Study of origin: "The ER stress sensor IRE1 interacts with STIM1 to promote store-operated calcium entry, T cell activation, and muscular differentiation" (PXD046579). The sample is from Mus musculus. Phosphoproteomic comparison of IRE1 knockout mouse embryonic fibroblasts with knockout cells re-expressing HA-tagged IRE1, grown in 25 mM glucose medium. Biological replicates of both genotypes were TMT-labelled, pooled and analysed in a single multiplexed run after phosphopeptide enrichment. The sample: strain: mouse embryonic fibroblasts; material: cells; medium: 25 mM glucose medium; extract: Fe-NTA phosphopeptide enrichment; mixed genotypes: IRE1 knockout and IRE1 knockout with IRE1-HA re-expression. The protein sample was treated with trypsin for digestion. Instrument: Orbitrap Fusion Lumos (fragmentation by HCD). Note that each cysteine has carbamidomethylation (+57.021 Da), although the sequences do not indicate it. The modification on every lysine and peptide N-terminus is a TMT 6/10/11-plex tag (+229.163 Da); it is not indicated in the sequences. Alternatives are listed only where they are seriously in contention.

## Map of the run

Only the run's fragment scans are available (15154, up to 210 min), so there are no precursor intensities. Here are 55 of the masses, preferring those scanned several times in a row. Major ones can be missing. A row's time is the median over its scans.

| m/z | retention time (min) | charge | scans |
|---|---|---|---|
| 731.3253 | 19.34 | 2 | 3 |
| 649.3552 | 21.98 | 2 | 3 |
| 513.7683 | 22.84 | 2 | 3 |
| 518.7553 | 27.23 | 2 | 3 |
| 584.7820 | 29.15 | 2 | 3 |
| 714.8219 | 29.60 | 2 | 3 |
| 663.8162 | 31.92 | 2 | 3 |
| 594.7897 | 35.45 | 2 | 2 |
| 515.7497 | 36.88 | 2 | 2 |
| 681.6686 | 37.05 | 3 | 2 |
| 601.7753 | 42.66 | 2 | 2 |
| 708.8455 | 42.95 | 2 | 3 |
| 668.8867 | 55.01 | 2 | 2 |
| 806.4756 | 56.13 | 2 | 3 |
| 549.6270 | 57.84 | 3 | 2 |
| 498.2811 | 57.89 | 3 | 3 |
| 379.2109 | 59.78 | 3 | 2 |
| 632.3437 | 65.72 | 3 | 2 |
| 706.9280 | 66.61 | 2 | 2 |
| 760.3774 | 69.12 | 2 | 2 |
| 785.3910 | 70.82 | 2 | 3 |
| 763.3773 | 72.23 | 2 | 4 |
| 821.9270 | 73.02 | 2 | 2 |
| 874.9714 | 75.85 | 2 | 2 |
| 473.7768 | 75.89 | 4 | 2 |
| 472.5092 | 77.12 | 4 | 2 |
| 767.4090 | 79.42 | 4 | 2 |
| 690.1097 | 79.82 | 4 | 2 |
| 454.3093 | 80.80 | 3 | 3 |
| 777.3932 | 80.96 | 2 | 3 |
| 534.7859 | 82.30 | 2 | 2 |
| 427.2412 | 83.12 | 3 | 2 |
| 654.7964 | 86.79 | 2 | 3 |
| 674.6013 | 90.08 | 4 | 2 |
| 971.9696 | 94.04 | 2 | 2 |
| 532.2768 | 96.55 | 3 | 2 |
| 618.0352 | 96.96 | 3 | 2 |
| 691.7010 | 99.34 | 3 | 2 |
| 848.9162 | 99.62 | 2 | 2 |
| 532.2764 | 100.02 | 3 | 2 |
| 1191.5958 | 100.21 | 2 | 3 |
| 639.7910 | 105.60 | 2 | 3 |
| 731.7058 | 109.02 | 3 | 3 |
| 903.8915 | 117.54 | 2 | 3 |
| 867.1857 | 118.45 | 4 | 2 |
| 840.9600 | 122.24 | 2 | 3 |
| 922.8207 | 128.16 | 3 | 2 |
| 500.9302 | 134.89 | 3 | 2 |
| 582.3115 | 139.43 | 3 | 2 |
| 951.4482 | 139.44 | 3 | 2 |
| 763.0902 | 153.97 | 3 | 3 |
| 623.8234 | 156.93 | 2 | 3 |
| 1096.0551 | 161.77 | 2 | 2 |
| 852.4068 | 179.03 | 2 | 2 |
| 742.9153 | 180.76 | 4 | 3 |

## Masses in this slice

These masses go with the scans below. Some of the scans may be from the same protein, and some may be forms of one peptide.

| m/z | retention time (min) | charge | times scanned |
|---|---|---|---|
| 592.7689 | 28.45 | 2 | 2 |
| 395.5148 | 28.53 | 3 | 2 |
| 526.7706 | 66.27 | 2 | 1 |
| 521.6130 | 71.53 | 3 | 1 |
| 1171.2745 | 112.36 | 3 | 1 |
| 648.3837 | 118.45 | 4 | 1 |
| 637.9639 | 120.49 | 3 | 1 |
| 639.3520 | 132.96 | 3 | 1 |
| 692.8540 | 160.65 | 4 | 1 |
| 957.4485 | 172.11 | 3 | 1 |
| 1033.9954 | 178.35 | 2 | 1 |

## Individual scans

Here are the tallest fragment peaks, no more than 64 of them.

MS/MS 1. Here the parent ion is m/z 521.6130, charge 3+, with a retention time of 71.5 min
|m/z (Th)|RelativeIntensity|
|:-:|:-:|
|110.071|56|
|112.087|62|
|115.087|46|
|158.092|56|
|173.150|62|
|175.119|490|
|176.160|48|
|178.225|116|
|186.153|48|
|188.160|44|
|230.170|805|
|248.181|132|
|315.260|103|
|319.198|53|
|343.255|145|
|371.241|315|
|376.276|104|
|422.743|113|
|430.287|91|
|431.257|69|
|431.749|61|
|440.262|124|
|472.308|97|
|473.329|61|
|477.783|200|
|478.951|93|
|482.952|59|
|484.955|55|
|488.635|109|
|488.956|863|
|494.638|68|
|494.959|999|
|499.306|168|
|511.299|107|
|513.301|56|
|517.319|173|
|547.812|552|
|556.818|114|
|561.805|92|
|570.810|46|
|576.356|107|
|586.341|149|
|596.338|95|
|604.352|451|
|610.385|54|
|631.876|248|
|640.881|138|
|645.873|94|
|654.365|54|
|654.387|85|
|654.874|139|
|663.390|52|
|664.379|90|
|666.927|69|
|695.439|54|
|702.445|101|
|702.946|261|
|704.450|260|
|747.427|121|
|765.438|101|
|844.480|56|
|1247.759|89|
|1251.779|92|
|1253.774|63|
Peak annotations: 175.119 -> y1 +R, 371.241 -> y3 +PV, 343.255 -> b1 +L, 430.287 -> b2 +S, 517.319 -> b3 +S, 604.352 -> b4 +S, 477.783 -> b7(2+) +PPR, 513.301 -> b8(2+) +A, 158.092 -> y1-NH3, 440.262 -> y4-H3PO4, 511.299 -> y5-H3PO4, 431.257 -> y8-H3PO4(2+), 561.805 -> y11-H3PO4(2+), 499.306 -> b3-H2O, 586.341 -> b4-H2O, 547.812 -> b9-H3PO4(2+), 596.338 -> b10-H3PO4(2+), 645.873 -> b11-H3PO4(2+), 315.260 -> a1, 576.356 -> a4, 488.956 -> prec-H3PO4(3+), 112.087 -> Imm-R-NH3, 230.170 -> cleaved tag
Potential peptides:
1. LSSSPPRAS[+79.9663]PVR (high, 99%)
Source protein: Ubiquitin carboxyl-terminal hydrolase 20 (Usp20, Q8C6M1)

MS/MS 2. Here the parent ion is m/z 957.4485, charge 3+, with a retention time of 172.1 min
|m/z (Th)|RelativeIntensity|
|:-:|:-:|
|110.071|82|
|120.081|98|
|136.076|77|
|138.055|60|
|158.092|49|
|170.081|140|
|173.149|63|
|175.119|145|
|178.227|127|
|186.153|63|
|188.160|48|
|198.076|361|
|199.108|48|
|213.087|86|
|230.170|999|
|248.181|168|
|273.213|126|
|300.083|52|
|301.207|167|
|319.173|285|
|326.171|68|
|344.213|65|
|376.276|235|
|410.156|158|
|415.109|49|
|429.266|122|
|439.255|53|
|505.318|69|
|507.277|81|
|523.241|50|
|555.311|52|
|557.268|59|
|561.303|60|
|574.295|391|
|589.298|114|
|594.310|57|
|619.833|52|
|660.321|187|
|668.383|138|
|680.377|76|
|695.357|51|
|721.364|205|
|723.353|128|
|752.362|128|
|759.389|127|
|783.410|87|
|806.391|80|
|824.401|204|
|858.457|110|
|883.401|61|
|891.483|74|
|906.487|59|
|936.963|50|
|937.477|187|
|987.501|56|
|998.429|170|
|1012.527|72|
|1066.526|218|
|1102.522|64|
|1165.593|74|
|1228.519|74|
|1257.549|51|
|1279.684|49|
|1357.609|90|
Peak annotations: 376.276 -> y1 +K, 505.318 -> y2 +E, 668.383 -> y3 +Y, 783.410 -> y4 +D, 555.311 -> y7(2+) +AVR, 619.833 -> y8(2+) +E, 936.963 -> y13(2+), 301.207 -> b1 +A, 429.266 -> b2 +Q, 589.298 -> b3 +C, 752.362 -> b4 +Y, 883.401 -> b5 +M, 998.429 -> b6 +D, 1228.519 -> b8 +TE, 273.213 -> a1, 561.303 -> a3, 120.081 -> Imm-F, 136.076 -> Imm-Y, 230.170 -> cleaved tag
Potential peptides:
1. AQCYMDTEQFEEAVRDYEK (high, 99%)
Source protein: DnaJ homolog subfamily C member 7 (Dnajc7, Q9QYI3)

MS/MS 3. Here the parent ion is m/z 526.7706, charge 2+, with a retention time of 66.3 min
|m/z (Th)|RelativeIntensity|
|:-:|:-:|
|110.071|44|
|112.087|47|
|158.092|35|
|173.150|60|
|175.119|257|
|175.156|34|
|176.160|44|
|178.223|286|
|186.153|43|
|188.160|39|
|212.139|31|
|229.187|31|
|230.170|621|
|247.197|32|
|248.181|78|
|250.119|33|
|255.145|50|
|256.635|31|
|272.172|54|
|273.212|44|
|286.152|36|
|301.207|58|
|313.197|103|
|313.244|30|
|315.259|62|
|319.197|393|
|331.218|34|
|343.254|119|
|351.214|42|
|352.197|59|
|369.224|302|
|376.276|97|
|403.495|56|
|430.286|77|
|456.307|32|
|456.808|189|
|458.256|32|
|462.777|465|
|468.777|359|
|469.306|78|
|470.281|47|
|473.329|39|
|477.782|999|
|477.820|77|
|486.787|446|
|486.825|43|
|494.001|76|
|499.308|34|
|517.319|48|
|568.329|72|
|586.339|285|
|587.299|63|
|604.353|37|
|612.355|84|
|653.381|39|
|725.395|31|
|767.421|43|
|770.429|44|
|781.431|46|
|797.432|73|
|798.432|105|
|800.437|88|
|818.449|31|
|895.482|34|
Against scan 1, this peptide measures about 510.29 Da lighter. Shared peaks include that scan's b1, b2, b3 and y1.
Peak annotations: 175.119 -> y1 +R, 272.172 -> y2 +P, 369.224 -> y3 +P, 343.254 -> b1 +L, 430.286 -> b2 +S, 517.319 -> b3 +S, 158.092 -> y1-NH3, 255.145 -> y2-NH3, 351.214 -> y3-H2O, 352.197 -> y3-NH3, 499.308 -> b3-H2O, 586.339 -> b4-H3PO4, 315.259 -> a1, 477.782 -> prec-H3PO4(2+), 112.087 -> Imm-R-NH3, 230.170 -> cleaved tag
Potential peptides:
1. LSSS[+79.9663]PPR (fairly high, 95%)
Source protein: Ubiquitin carboxyl-terminal hydrolase 20 (Usp20, Q8C6M1)

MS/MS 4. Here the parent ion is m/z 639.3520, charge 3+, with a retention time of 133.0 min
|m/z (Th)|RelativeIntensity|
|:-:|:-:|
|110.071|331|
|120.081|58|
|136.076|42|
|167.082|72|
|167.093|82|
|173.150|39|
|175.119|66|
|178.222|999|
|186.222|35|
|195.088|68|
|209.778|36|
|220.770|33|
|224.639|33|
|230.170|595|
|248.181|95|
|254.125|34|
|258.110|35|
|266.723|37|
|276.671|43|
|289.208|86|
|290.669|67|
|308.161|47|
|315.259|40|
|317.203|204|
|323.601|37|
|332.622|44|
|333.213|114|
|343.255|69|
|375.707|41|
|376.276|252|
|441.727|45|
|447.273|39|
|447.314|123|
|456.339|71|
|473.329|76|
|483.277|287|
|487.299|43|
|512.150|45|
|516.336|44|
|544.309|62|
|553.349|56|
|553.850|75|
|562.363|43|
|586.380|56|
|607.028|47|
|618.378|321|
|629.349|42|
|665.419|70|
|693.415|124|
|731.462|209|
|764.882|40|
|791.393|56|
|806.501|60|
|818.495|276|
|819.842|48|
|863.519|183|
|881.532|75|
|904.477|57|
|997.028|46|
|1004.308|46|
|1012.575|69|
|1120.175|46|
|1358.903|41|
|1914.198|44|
Peak annotations: 376.276 -> y1 +K, 447.314 -> y2 +A, 618.378 -> y4 +GN, 731.462 -> y5 +L, 818.495 -> y6 +S, 1012.575 -> y8 +GH, 317.203 -> b1 +S, 791.393 -> b5, 904.477 -> b6 +L, 483.277 -> b3-H3PO4, 693.415 -> b5-H3PO4, 806.501 -> b6-H3PO4, 863.519 -> b7-H3PO4, 544.309 -> b9-H3PO4(2+), 289.208 -> a1, 167.093 -> internal-GH-CO, 195.088 -> internal-GH, 110.071 -> Imm-H, 230.170 -> cleaved tag
Potential peptides:
1. SPS[+79.9663]PLLGHSLGNAK (high, 98%)
Source protein: Microtubule-associated serine/threonine-protein kinase 4 (Mast4, Q811L6)

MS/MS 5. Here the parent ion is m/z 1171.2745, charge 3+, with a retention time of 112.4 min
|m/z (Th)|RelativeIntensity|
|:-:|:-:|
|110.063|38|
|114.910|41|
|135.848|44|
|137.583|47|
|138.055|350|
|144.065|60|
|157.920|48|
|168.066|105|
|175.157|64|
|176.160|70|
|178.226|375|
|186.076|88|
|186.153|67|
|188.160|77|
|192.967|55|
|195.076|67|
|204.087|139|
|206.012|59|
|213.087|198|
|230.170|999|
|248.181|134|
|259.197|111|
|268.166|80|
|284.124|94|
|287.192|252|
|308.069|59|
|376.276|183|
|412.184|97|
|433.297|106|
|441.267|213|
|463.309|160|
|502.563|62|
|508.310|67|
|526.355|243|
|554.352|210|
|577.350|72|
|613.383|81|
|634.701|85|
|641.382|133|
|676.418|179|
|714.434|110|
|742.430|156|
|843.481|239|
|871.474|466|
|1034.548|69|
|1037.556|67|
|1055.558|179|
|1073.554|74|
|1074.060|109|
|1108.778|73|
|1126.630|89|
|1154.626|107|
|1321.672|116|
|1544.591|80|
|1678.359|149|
Peak annotations: 376.276 -> y1 +K, 463.309 -> y2 +S, 577.350 -> y3 +N, 676.418 -> y4 +V, 1073.554 -> y19(2+), 287.192 -> b1 +G, 441.267 -> b3 +PG, 554.352 -> b4 +L, 641.382 -> b5 +S, 742.430 -> b6 +T, 871.474 -> b7 +E, 1055.558 -> b9 +PS, 1154.626 -> b10 +V, 1037.556 -> b9-H2O, 259.197 -> a1, 526.355 -> a4, 613.383 -> a5, 714.434 -> a6, 843.481 -> a7, 1126.630 -> a10, 268.166 -> internal-PGL, 284.124 -> internal-PDA, 412.184 -> internal-PDAQ, 230.170 -> cleaved tag, 1074.060 -> y19(2+)+i
Potential peptides:
1. GPGLSTEPSVPDAQVSTRPSQSAGNADVNSK (fairly high, 90%)
Source protein: 28S rRNA (cytosine-C(5))-methyltransferase (Nop2, Q922K7)

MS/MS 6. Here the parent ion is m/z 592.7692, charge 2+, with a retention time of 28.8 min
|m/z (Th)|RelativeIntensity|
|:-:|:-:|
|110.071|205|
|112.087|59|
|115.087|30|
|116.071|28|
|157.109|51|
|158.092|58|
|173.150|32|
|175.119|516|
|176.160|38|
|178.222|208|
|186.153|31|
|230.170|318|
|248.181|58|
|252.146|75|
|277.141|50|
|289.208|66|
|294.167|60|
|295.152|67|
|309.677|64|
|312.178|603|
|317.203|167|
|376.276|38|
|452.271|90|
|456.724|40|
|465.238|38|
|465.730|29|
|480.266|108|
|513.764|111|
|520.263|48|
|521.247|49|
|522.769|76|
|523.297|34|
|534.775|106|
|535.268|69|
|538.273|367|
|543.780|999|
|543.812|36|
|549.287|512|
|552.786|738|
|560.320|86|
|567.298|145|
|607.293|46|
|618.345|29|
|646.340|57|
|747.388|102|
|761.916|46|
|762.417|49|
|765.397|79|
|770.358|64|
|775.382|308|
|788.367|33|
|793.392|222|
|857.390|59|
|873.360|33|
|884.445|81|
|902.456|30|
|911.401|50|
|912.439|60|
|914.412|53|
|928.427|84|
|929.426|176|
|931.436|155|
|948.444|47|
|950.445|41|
Peak annotations: 175.119 -> y1 +R, 312.178 -> y2 +H, 538.273 -> y4 +PE, 317.203 -> b1 +S, 480.266 -> b2 +Y, 873.360 -> b5 +S[+79.9663]PE, 157.109 -> y1-H2O, 158.092 -> y1-NH3, 294.167 -> y2-H2O, 295.152 -> y2-NH3, 520.263 -> y4-H2O, 521.247 -> y4-NH3, 607.293 -> y5-H3PO4, 770.358 -> y6-H3PO4, 549.287 -> b3-H3PO4, 646.340 -> b4-H3PO4, 775.382 -> b5-H3PO4, 912.439 -> b6-H3PO4, 456.724 -> b6-H3PO4(2+), 289.208 -> a1, 452.271 -> a2, 543.780 -> prec-H3PO4(2+), 110.071 -> Imm-H, 112.087 -> Imm-R-NH3, 230.170 -> cleaved tag
Potential peptides:
1. SYS[+79.9663]PEHR (high, 99%)
Source protein: Elongin-A (Eloa, Q8CB77)

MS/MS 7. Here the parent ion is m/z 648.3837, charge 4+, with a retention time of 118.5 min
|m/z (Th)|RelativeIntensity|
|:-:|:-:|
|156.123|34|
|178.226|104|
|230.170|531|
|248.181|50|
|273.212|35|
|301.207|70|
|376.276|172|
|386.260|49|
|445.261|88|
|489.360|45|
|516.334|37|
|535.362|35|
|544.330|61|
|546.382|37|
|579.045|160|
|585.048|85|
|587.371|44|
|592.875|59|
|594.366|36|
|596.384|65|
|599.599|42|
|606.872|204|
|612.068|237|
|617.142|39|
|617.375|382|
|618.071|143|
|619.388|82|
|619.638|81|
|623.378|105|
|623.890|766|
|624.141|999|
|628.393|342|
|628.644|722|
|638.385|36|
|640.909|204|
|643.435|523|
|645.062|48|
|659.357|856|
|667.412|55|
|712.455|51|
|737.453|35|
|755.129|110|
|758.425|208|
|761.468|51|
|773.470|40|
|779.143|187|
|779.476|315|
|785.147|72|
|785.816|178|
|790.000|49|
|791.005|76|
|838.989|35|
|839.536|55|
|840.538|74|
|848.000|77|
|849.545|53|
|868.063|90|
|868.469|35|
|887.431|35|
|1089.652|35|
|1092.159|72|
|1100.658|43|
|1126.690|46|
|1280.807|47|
Peak annotations: 376.276 -> y1 +K, 489.360 -> y2 +I, 546.382 -> y3 +G, 643.435 -> y4 +P, 301.207 -> b1 +A, 445.261 -> b3 +GS, 544.330 -> b4 +V, 659.357 -> b5 +D, 758.425 -> b6 +V, 606.872 -> b8(2+) +PK, 594.366 -> b11(3+) +PNK, 712.455 -> y5-H3PO4, 535.362 -> y6-H3PO4(2+), 1280.807 -> y8-H3PO4, 640.909 -> y8-H3PO4(2+), 868.063 -> y10-H3PO4(2+), 273.212 -> a1, 516.334 -> a4, 623.890 -> prec-H3PO4(4+), 230.170 -> cleaved tag, 624.141 -> prec-H3PO4(4+)+i
Potential peptides:
1. AGSVDVPKPNKS[+79.9663]PGIK (high, 99%)
Source protein: 28S rRNA (cytosine-C(5))-methyltransferase (Nop2, Q922K7)

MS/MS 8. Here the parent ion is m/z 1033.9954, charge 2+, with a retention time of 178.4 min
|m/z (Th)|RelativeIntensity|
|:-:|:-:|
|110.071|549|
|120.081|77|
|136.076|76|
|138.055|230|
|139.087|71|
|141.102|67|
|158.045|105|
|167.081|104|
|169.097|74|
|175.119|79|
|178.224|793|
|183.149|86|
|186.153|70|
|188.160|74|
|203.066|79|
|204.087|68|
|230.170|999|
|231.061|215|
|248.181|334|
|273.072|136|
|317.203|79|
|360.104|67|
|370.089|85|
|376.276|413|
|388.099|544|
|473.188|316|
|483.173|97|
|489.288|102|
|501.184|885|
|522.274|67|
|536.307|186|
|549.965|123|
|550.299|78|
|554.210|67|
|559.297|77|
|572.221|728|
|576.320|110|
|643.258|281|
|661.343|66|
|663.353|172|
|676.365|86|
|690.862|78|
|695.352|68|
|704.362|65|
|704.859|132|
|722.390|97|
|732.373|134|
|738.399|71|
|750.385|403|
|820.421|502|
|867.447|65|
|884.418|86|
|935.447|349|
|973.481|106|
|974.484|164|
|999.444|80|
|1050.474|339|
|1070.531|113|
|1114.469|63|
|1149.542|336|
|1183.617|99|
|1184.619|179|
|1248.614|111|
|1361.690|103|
Peak annotations: 317.203 -> b1 +S, 489.288 -> b3 +AT, 576.320 -> b4 +S, 663.353 -> b5 +S, 750.385 -> b6 +S, 732.373 -> b6-H2O, 973.481 -> b9-H2O, 1070.531 -> b10-H2O, 1183.617 -> b11-H2O, 704.362 -> b13-H3PO4(2+), 722.390 -> a6, 110.071 -> Imm-H, 230.170 -> cleaved tag
Potential peptides:
1. SATSSSPGSPLHS[+79.9663]LETSL (medium, 65%)
2. SATSSSPGS[+79.9663]PIHSLETSL (very low, 20%)
3. anything else (very low, 15%)
Source protein: Plasma membrane calcium-transporting ATPase 1 (Atp2b1, G5E829) (or a close relative)

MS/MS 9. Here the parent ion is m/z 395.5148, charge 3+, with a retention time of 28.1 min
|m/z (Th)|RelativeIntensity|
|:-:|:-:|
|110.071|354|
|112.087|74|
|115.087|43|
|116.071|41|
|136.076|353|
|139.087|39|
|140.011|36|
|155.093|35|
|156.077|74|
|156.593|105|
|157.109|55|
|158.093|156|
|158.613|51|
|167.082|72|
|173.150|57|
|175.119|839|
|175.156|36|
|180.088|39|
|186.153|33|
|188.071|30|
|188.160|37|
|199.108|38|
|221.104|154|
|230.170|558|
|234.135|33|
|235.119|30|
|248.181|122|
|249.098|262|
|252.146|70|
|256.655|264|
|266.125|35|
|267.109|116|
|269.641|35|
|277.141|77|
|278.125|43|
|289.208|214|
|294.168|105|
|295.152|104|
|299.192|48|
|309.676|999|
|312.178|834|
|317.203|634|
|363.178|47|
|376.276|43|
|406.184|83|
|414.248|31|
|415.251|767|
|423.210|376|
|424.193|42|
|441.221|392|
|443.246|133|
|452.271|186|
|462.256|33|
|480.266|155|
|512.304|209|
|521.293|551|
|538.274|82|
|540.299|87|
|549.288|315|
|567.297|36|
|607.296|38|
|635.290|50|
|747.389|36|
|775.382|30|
The same neutral mass as scan 6, at another charge. Shared peaks include that scan's b1, b2, y1, y2 and y4.
Peak annotations: 175.119 -> y1 +R, 312.178 -> y2 +H, 156.593 -> y2(2+), 441.221 -> y3 +E, 538.274 -> y4 +P, 269.641 -> y4(2+), 317.203 -> b1 +S, 480.266 -> b2 +Y, 157.109 -> y1-H2O, 158.093 -> y1-NH3, 294.168 -> y2-H2O, 295.152 -> y2-NH3, 423.210 -> y3-H2O, 424.193 -> y3-NH3, 607.296 -> y5-H3PO4, 462.256 -> b2-H2O, 549.288 -> b3-H3PO4, 775.382 -> b5-H3PO4, 289.208 -> a1, 452.271 -> a2, 249.098 -> internal-EH-H2O, 267.109 -> internal-EH, 110.071 -> Imm-H, 112.087 -> Imm-R-NH3, 136.076 -> Imm-Y, 230.170 -> cleaved tag
Potential peptides:
1. SYS[+79.9663]PEHR (high, 99%)
Source protein: Elongin-A (Eloa, Q8CB77)

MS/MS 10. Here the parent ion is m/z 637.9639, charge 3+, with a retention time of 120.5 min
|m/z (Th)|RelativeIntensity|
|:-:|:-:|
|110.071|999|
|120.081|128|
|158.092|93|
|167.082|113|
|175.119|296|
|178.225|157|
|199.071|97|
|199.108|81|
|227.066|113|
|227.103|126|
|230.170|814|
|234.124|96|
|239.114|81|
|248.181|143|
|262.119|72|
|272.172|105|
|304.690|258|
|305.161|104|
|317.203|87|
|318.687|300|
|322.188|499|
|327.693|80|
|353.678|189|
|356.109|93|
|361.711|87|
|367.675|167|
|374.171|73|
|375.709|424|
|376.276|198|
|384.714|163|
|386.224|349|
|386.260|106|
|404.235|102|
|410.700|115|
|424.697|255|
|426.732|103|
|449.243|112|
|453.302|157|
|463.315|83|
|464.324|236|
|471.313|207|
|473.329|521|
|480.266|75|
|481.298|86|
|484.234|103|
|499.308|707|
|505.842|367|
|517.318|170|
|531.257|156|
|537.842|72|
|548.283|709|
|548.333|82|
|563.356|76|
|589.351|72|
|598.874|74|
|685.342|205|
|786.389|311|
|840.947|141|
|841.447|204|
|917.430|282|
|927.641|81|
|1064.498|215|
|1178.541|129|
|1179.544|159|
Peak annotations: 175.119 -> y1 +R, 322.188 -> y2 +F, 548.283 -> y4 +PE, 685.342 -> y5 +H, 786.389 -> y6 +T, 917.430 -> y7 +M, 1064.498 -> y8 +F, 1178.541 -> y9 +N, 317.203 -> b1 +S, 367.675 -> b4(2+) +S[+79.9663]IH, 424.697 -> b5(2+) +N, 158.092 -> y1-NH3, 305.161 -> y2-NH3, 531.257 -> y4-NH3, 386.224 -> b2-H3PO4, 499.308 -> b3-H3PO4, 318.687 -> b4-H3PO4(2+), 375.709 -> b5-H3PO4(2+), 449.243 -> b6-H3PO4(2+), 199.108 -> internal-PE-CO, 227.103 -> internal-PE, 234.124 -> internal-NF-CO, 239.114 -> internal-TH, 262.119 -> internal-NF, 374.171 -> internal-PEF, 110.071 -> Imm-H, 120.081 -> Imm-F, 230.170 -> cleaved tag, 1179.544 -> y9+i
Potential peptides:
1. SS[+79.9663]IHNFMTHPEFR (fairly high, 95%)
2. S[+79.9663]SIHNFMTHPEFR (very low, 5%)
The fragments leave the site open.
Source protein: Plasma membrane calcium-transporting ATPase 1 (Atp2b1, G5E829)

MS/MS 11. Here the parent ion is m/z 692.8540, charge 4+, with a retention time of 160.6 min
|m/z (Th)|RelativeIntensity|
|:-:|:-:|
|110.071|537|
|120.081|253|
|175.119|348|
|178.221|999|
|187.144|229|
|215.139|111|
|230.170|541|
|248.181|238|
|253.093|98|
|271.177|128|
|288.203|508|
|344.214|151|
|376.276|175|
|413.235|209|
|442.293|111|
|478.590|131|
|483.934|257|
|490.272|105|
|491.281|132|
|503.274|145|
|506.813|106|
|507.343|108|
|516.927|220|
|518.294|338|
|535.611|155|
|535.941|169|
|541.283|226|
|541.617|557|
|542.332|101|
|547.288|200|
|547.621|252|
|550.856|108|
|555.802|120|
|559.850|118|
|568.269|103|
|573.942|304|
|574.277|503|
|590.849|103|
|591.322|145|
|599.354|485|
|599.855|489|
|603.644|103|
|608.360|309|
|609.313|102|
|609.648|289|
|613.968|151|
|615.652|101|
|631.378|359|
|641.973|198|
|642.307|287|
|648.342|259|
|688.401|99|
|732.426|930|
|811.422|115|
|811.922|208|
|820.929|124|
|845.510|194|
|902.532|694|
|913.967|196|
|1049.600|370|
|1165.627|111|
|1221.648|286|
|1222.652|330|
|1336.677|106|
Peak annotations: 175.119 -> y1 +R, 288.203 -> y2 +L, 518.294 -> y4 +TE, 631.378 -> y5 +L, 732.426 -> y6 +T, 845.510 -> y7 +I, 902.532 -> y8 +G, 1049.600 -> y9 +F, 1221.648 -> y11 +GD, 1336.677 -> y12 +D, 344.214 -> b1 +N, 491.281 -> b4(2+) +S[+79.9663]LK, 555.802 -> b5(2+) +E, 591.322 -> b6(2+) +A, 648.342 -> b7(2+) +N, 573.942 -> b11(3+), 641.973 -> b13(3+) +FG, 271.177 -> y2-NH3, 413.235 -> b2-H3PO4, 442.293 -> b4-H3PO4(2+), 506.813 -> b5-H3PO4(2+), 547.288 -> b5-NH3(2+), 542.332 -> b6-H3PO4(2+), 599.354 -> b7-H3PO4(2+), 811.422 -> b11-H3PO4(2+), 187.144 -> internal-IT-CO, 215.139 -> internal-IT, 253.093 -> internal-HD, 110.071 -> Imm-H, 120.081 -> Imm-F, 230.170 -> cleaved tag, 574.277 -> b11(3+)+i, 599.855 -> b7-H3PO4(2+)+i, 642.307 -> b13(3+)+i, 811.922 -> b11-H3PO4(2+)+i, 1222.652 -> y11+i
Potential peptides:
1. NS[+79.9663]LKEANHDGDFGITLTELR (high, 99%)
Source protein: Plasma membrane calcium-transporting ATPase 1 (Atp2b1, G5E829)

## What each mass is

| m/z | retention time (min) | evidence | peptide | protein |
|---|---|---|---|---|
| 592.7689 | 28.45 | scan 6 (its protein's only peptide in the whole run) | SYS[+79.9663]PEHR | Eloa (rests on one peptide) |
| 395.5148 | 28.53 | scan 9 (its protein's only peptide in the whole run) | SYS[+79.9663]PEHR | Eloa (rests on one peptide) |
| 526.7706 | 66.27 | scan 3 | LSSS[+79.9663]PPR | Usp20 |
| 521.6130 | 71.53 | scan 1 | LSSSPPRAS[+79.9663]PVR | Usp20 |
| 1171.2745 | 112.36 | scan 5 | GPGLSTEPSVPDAQVSTRPSQSAGNADVNSK | Nop2 |
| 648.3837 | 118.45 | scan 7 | AGSVDVPKPNKS[+79.9663]PGIK | Nop2 |
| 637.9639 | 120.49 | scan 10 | SS[+79.9663]IHNFMTHPEFR (site uncertain) | Atp2b1 |
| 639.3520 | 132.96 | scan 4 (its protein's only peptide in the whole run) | SPS[+79.9663]PLLGHSLGNAK | Mast4 (rests on one peptide) |
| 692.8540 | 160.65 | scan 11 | NS[+79.9663]LKEANHDGDFGITLTELR | Atp2b1 |
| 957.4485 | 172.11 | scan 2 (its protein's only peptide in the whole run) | AQCYMDTEQFEEAVRDYEK | Dnajc7 (rests on one peptide) |
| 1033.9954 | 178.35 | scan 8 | SATSSSPGSPLHS[+79.9663]LETSL (site uncertain) | Atp2b1 (or a close relative) |

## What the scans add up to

- Scans 1 and 3: 2 peptides of Ubiquitin carboxyl-terminal hydrolase 20 (Usp20, Q8C6M1). These scans cover residues 407-418 of its 916 residues.
- Scans 5 and 7: 2 peptides of 28S rRNA (cytosine-C(5))-methyltransferase (Nop2, Q922K7). These scans cover residues 57-72 and 641-671 of its 793 residues.
- Scans 8, 10 and 11: 3 peptides of Plasma membrane calcium-transporting ATPase 1 (Atp2b1, G5E829). These scans cover residues 16-35, 1139-1151 and 1203-1220 of its 1220 residues. 1 of the peptides could also come from a close relative.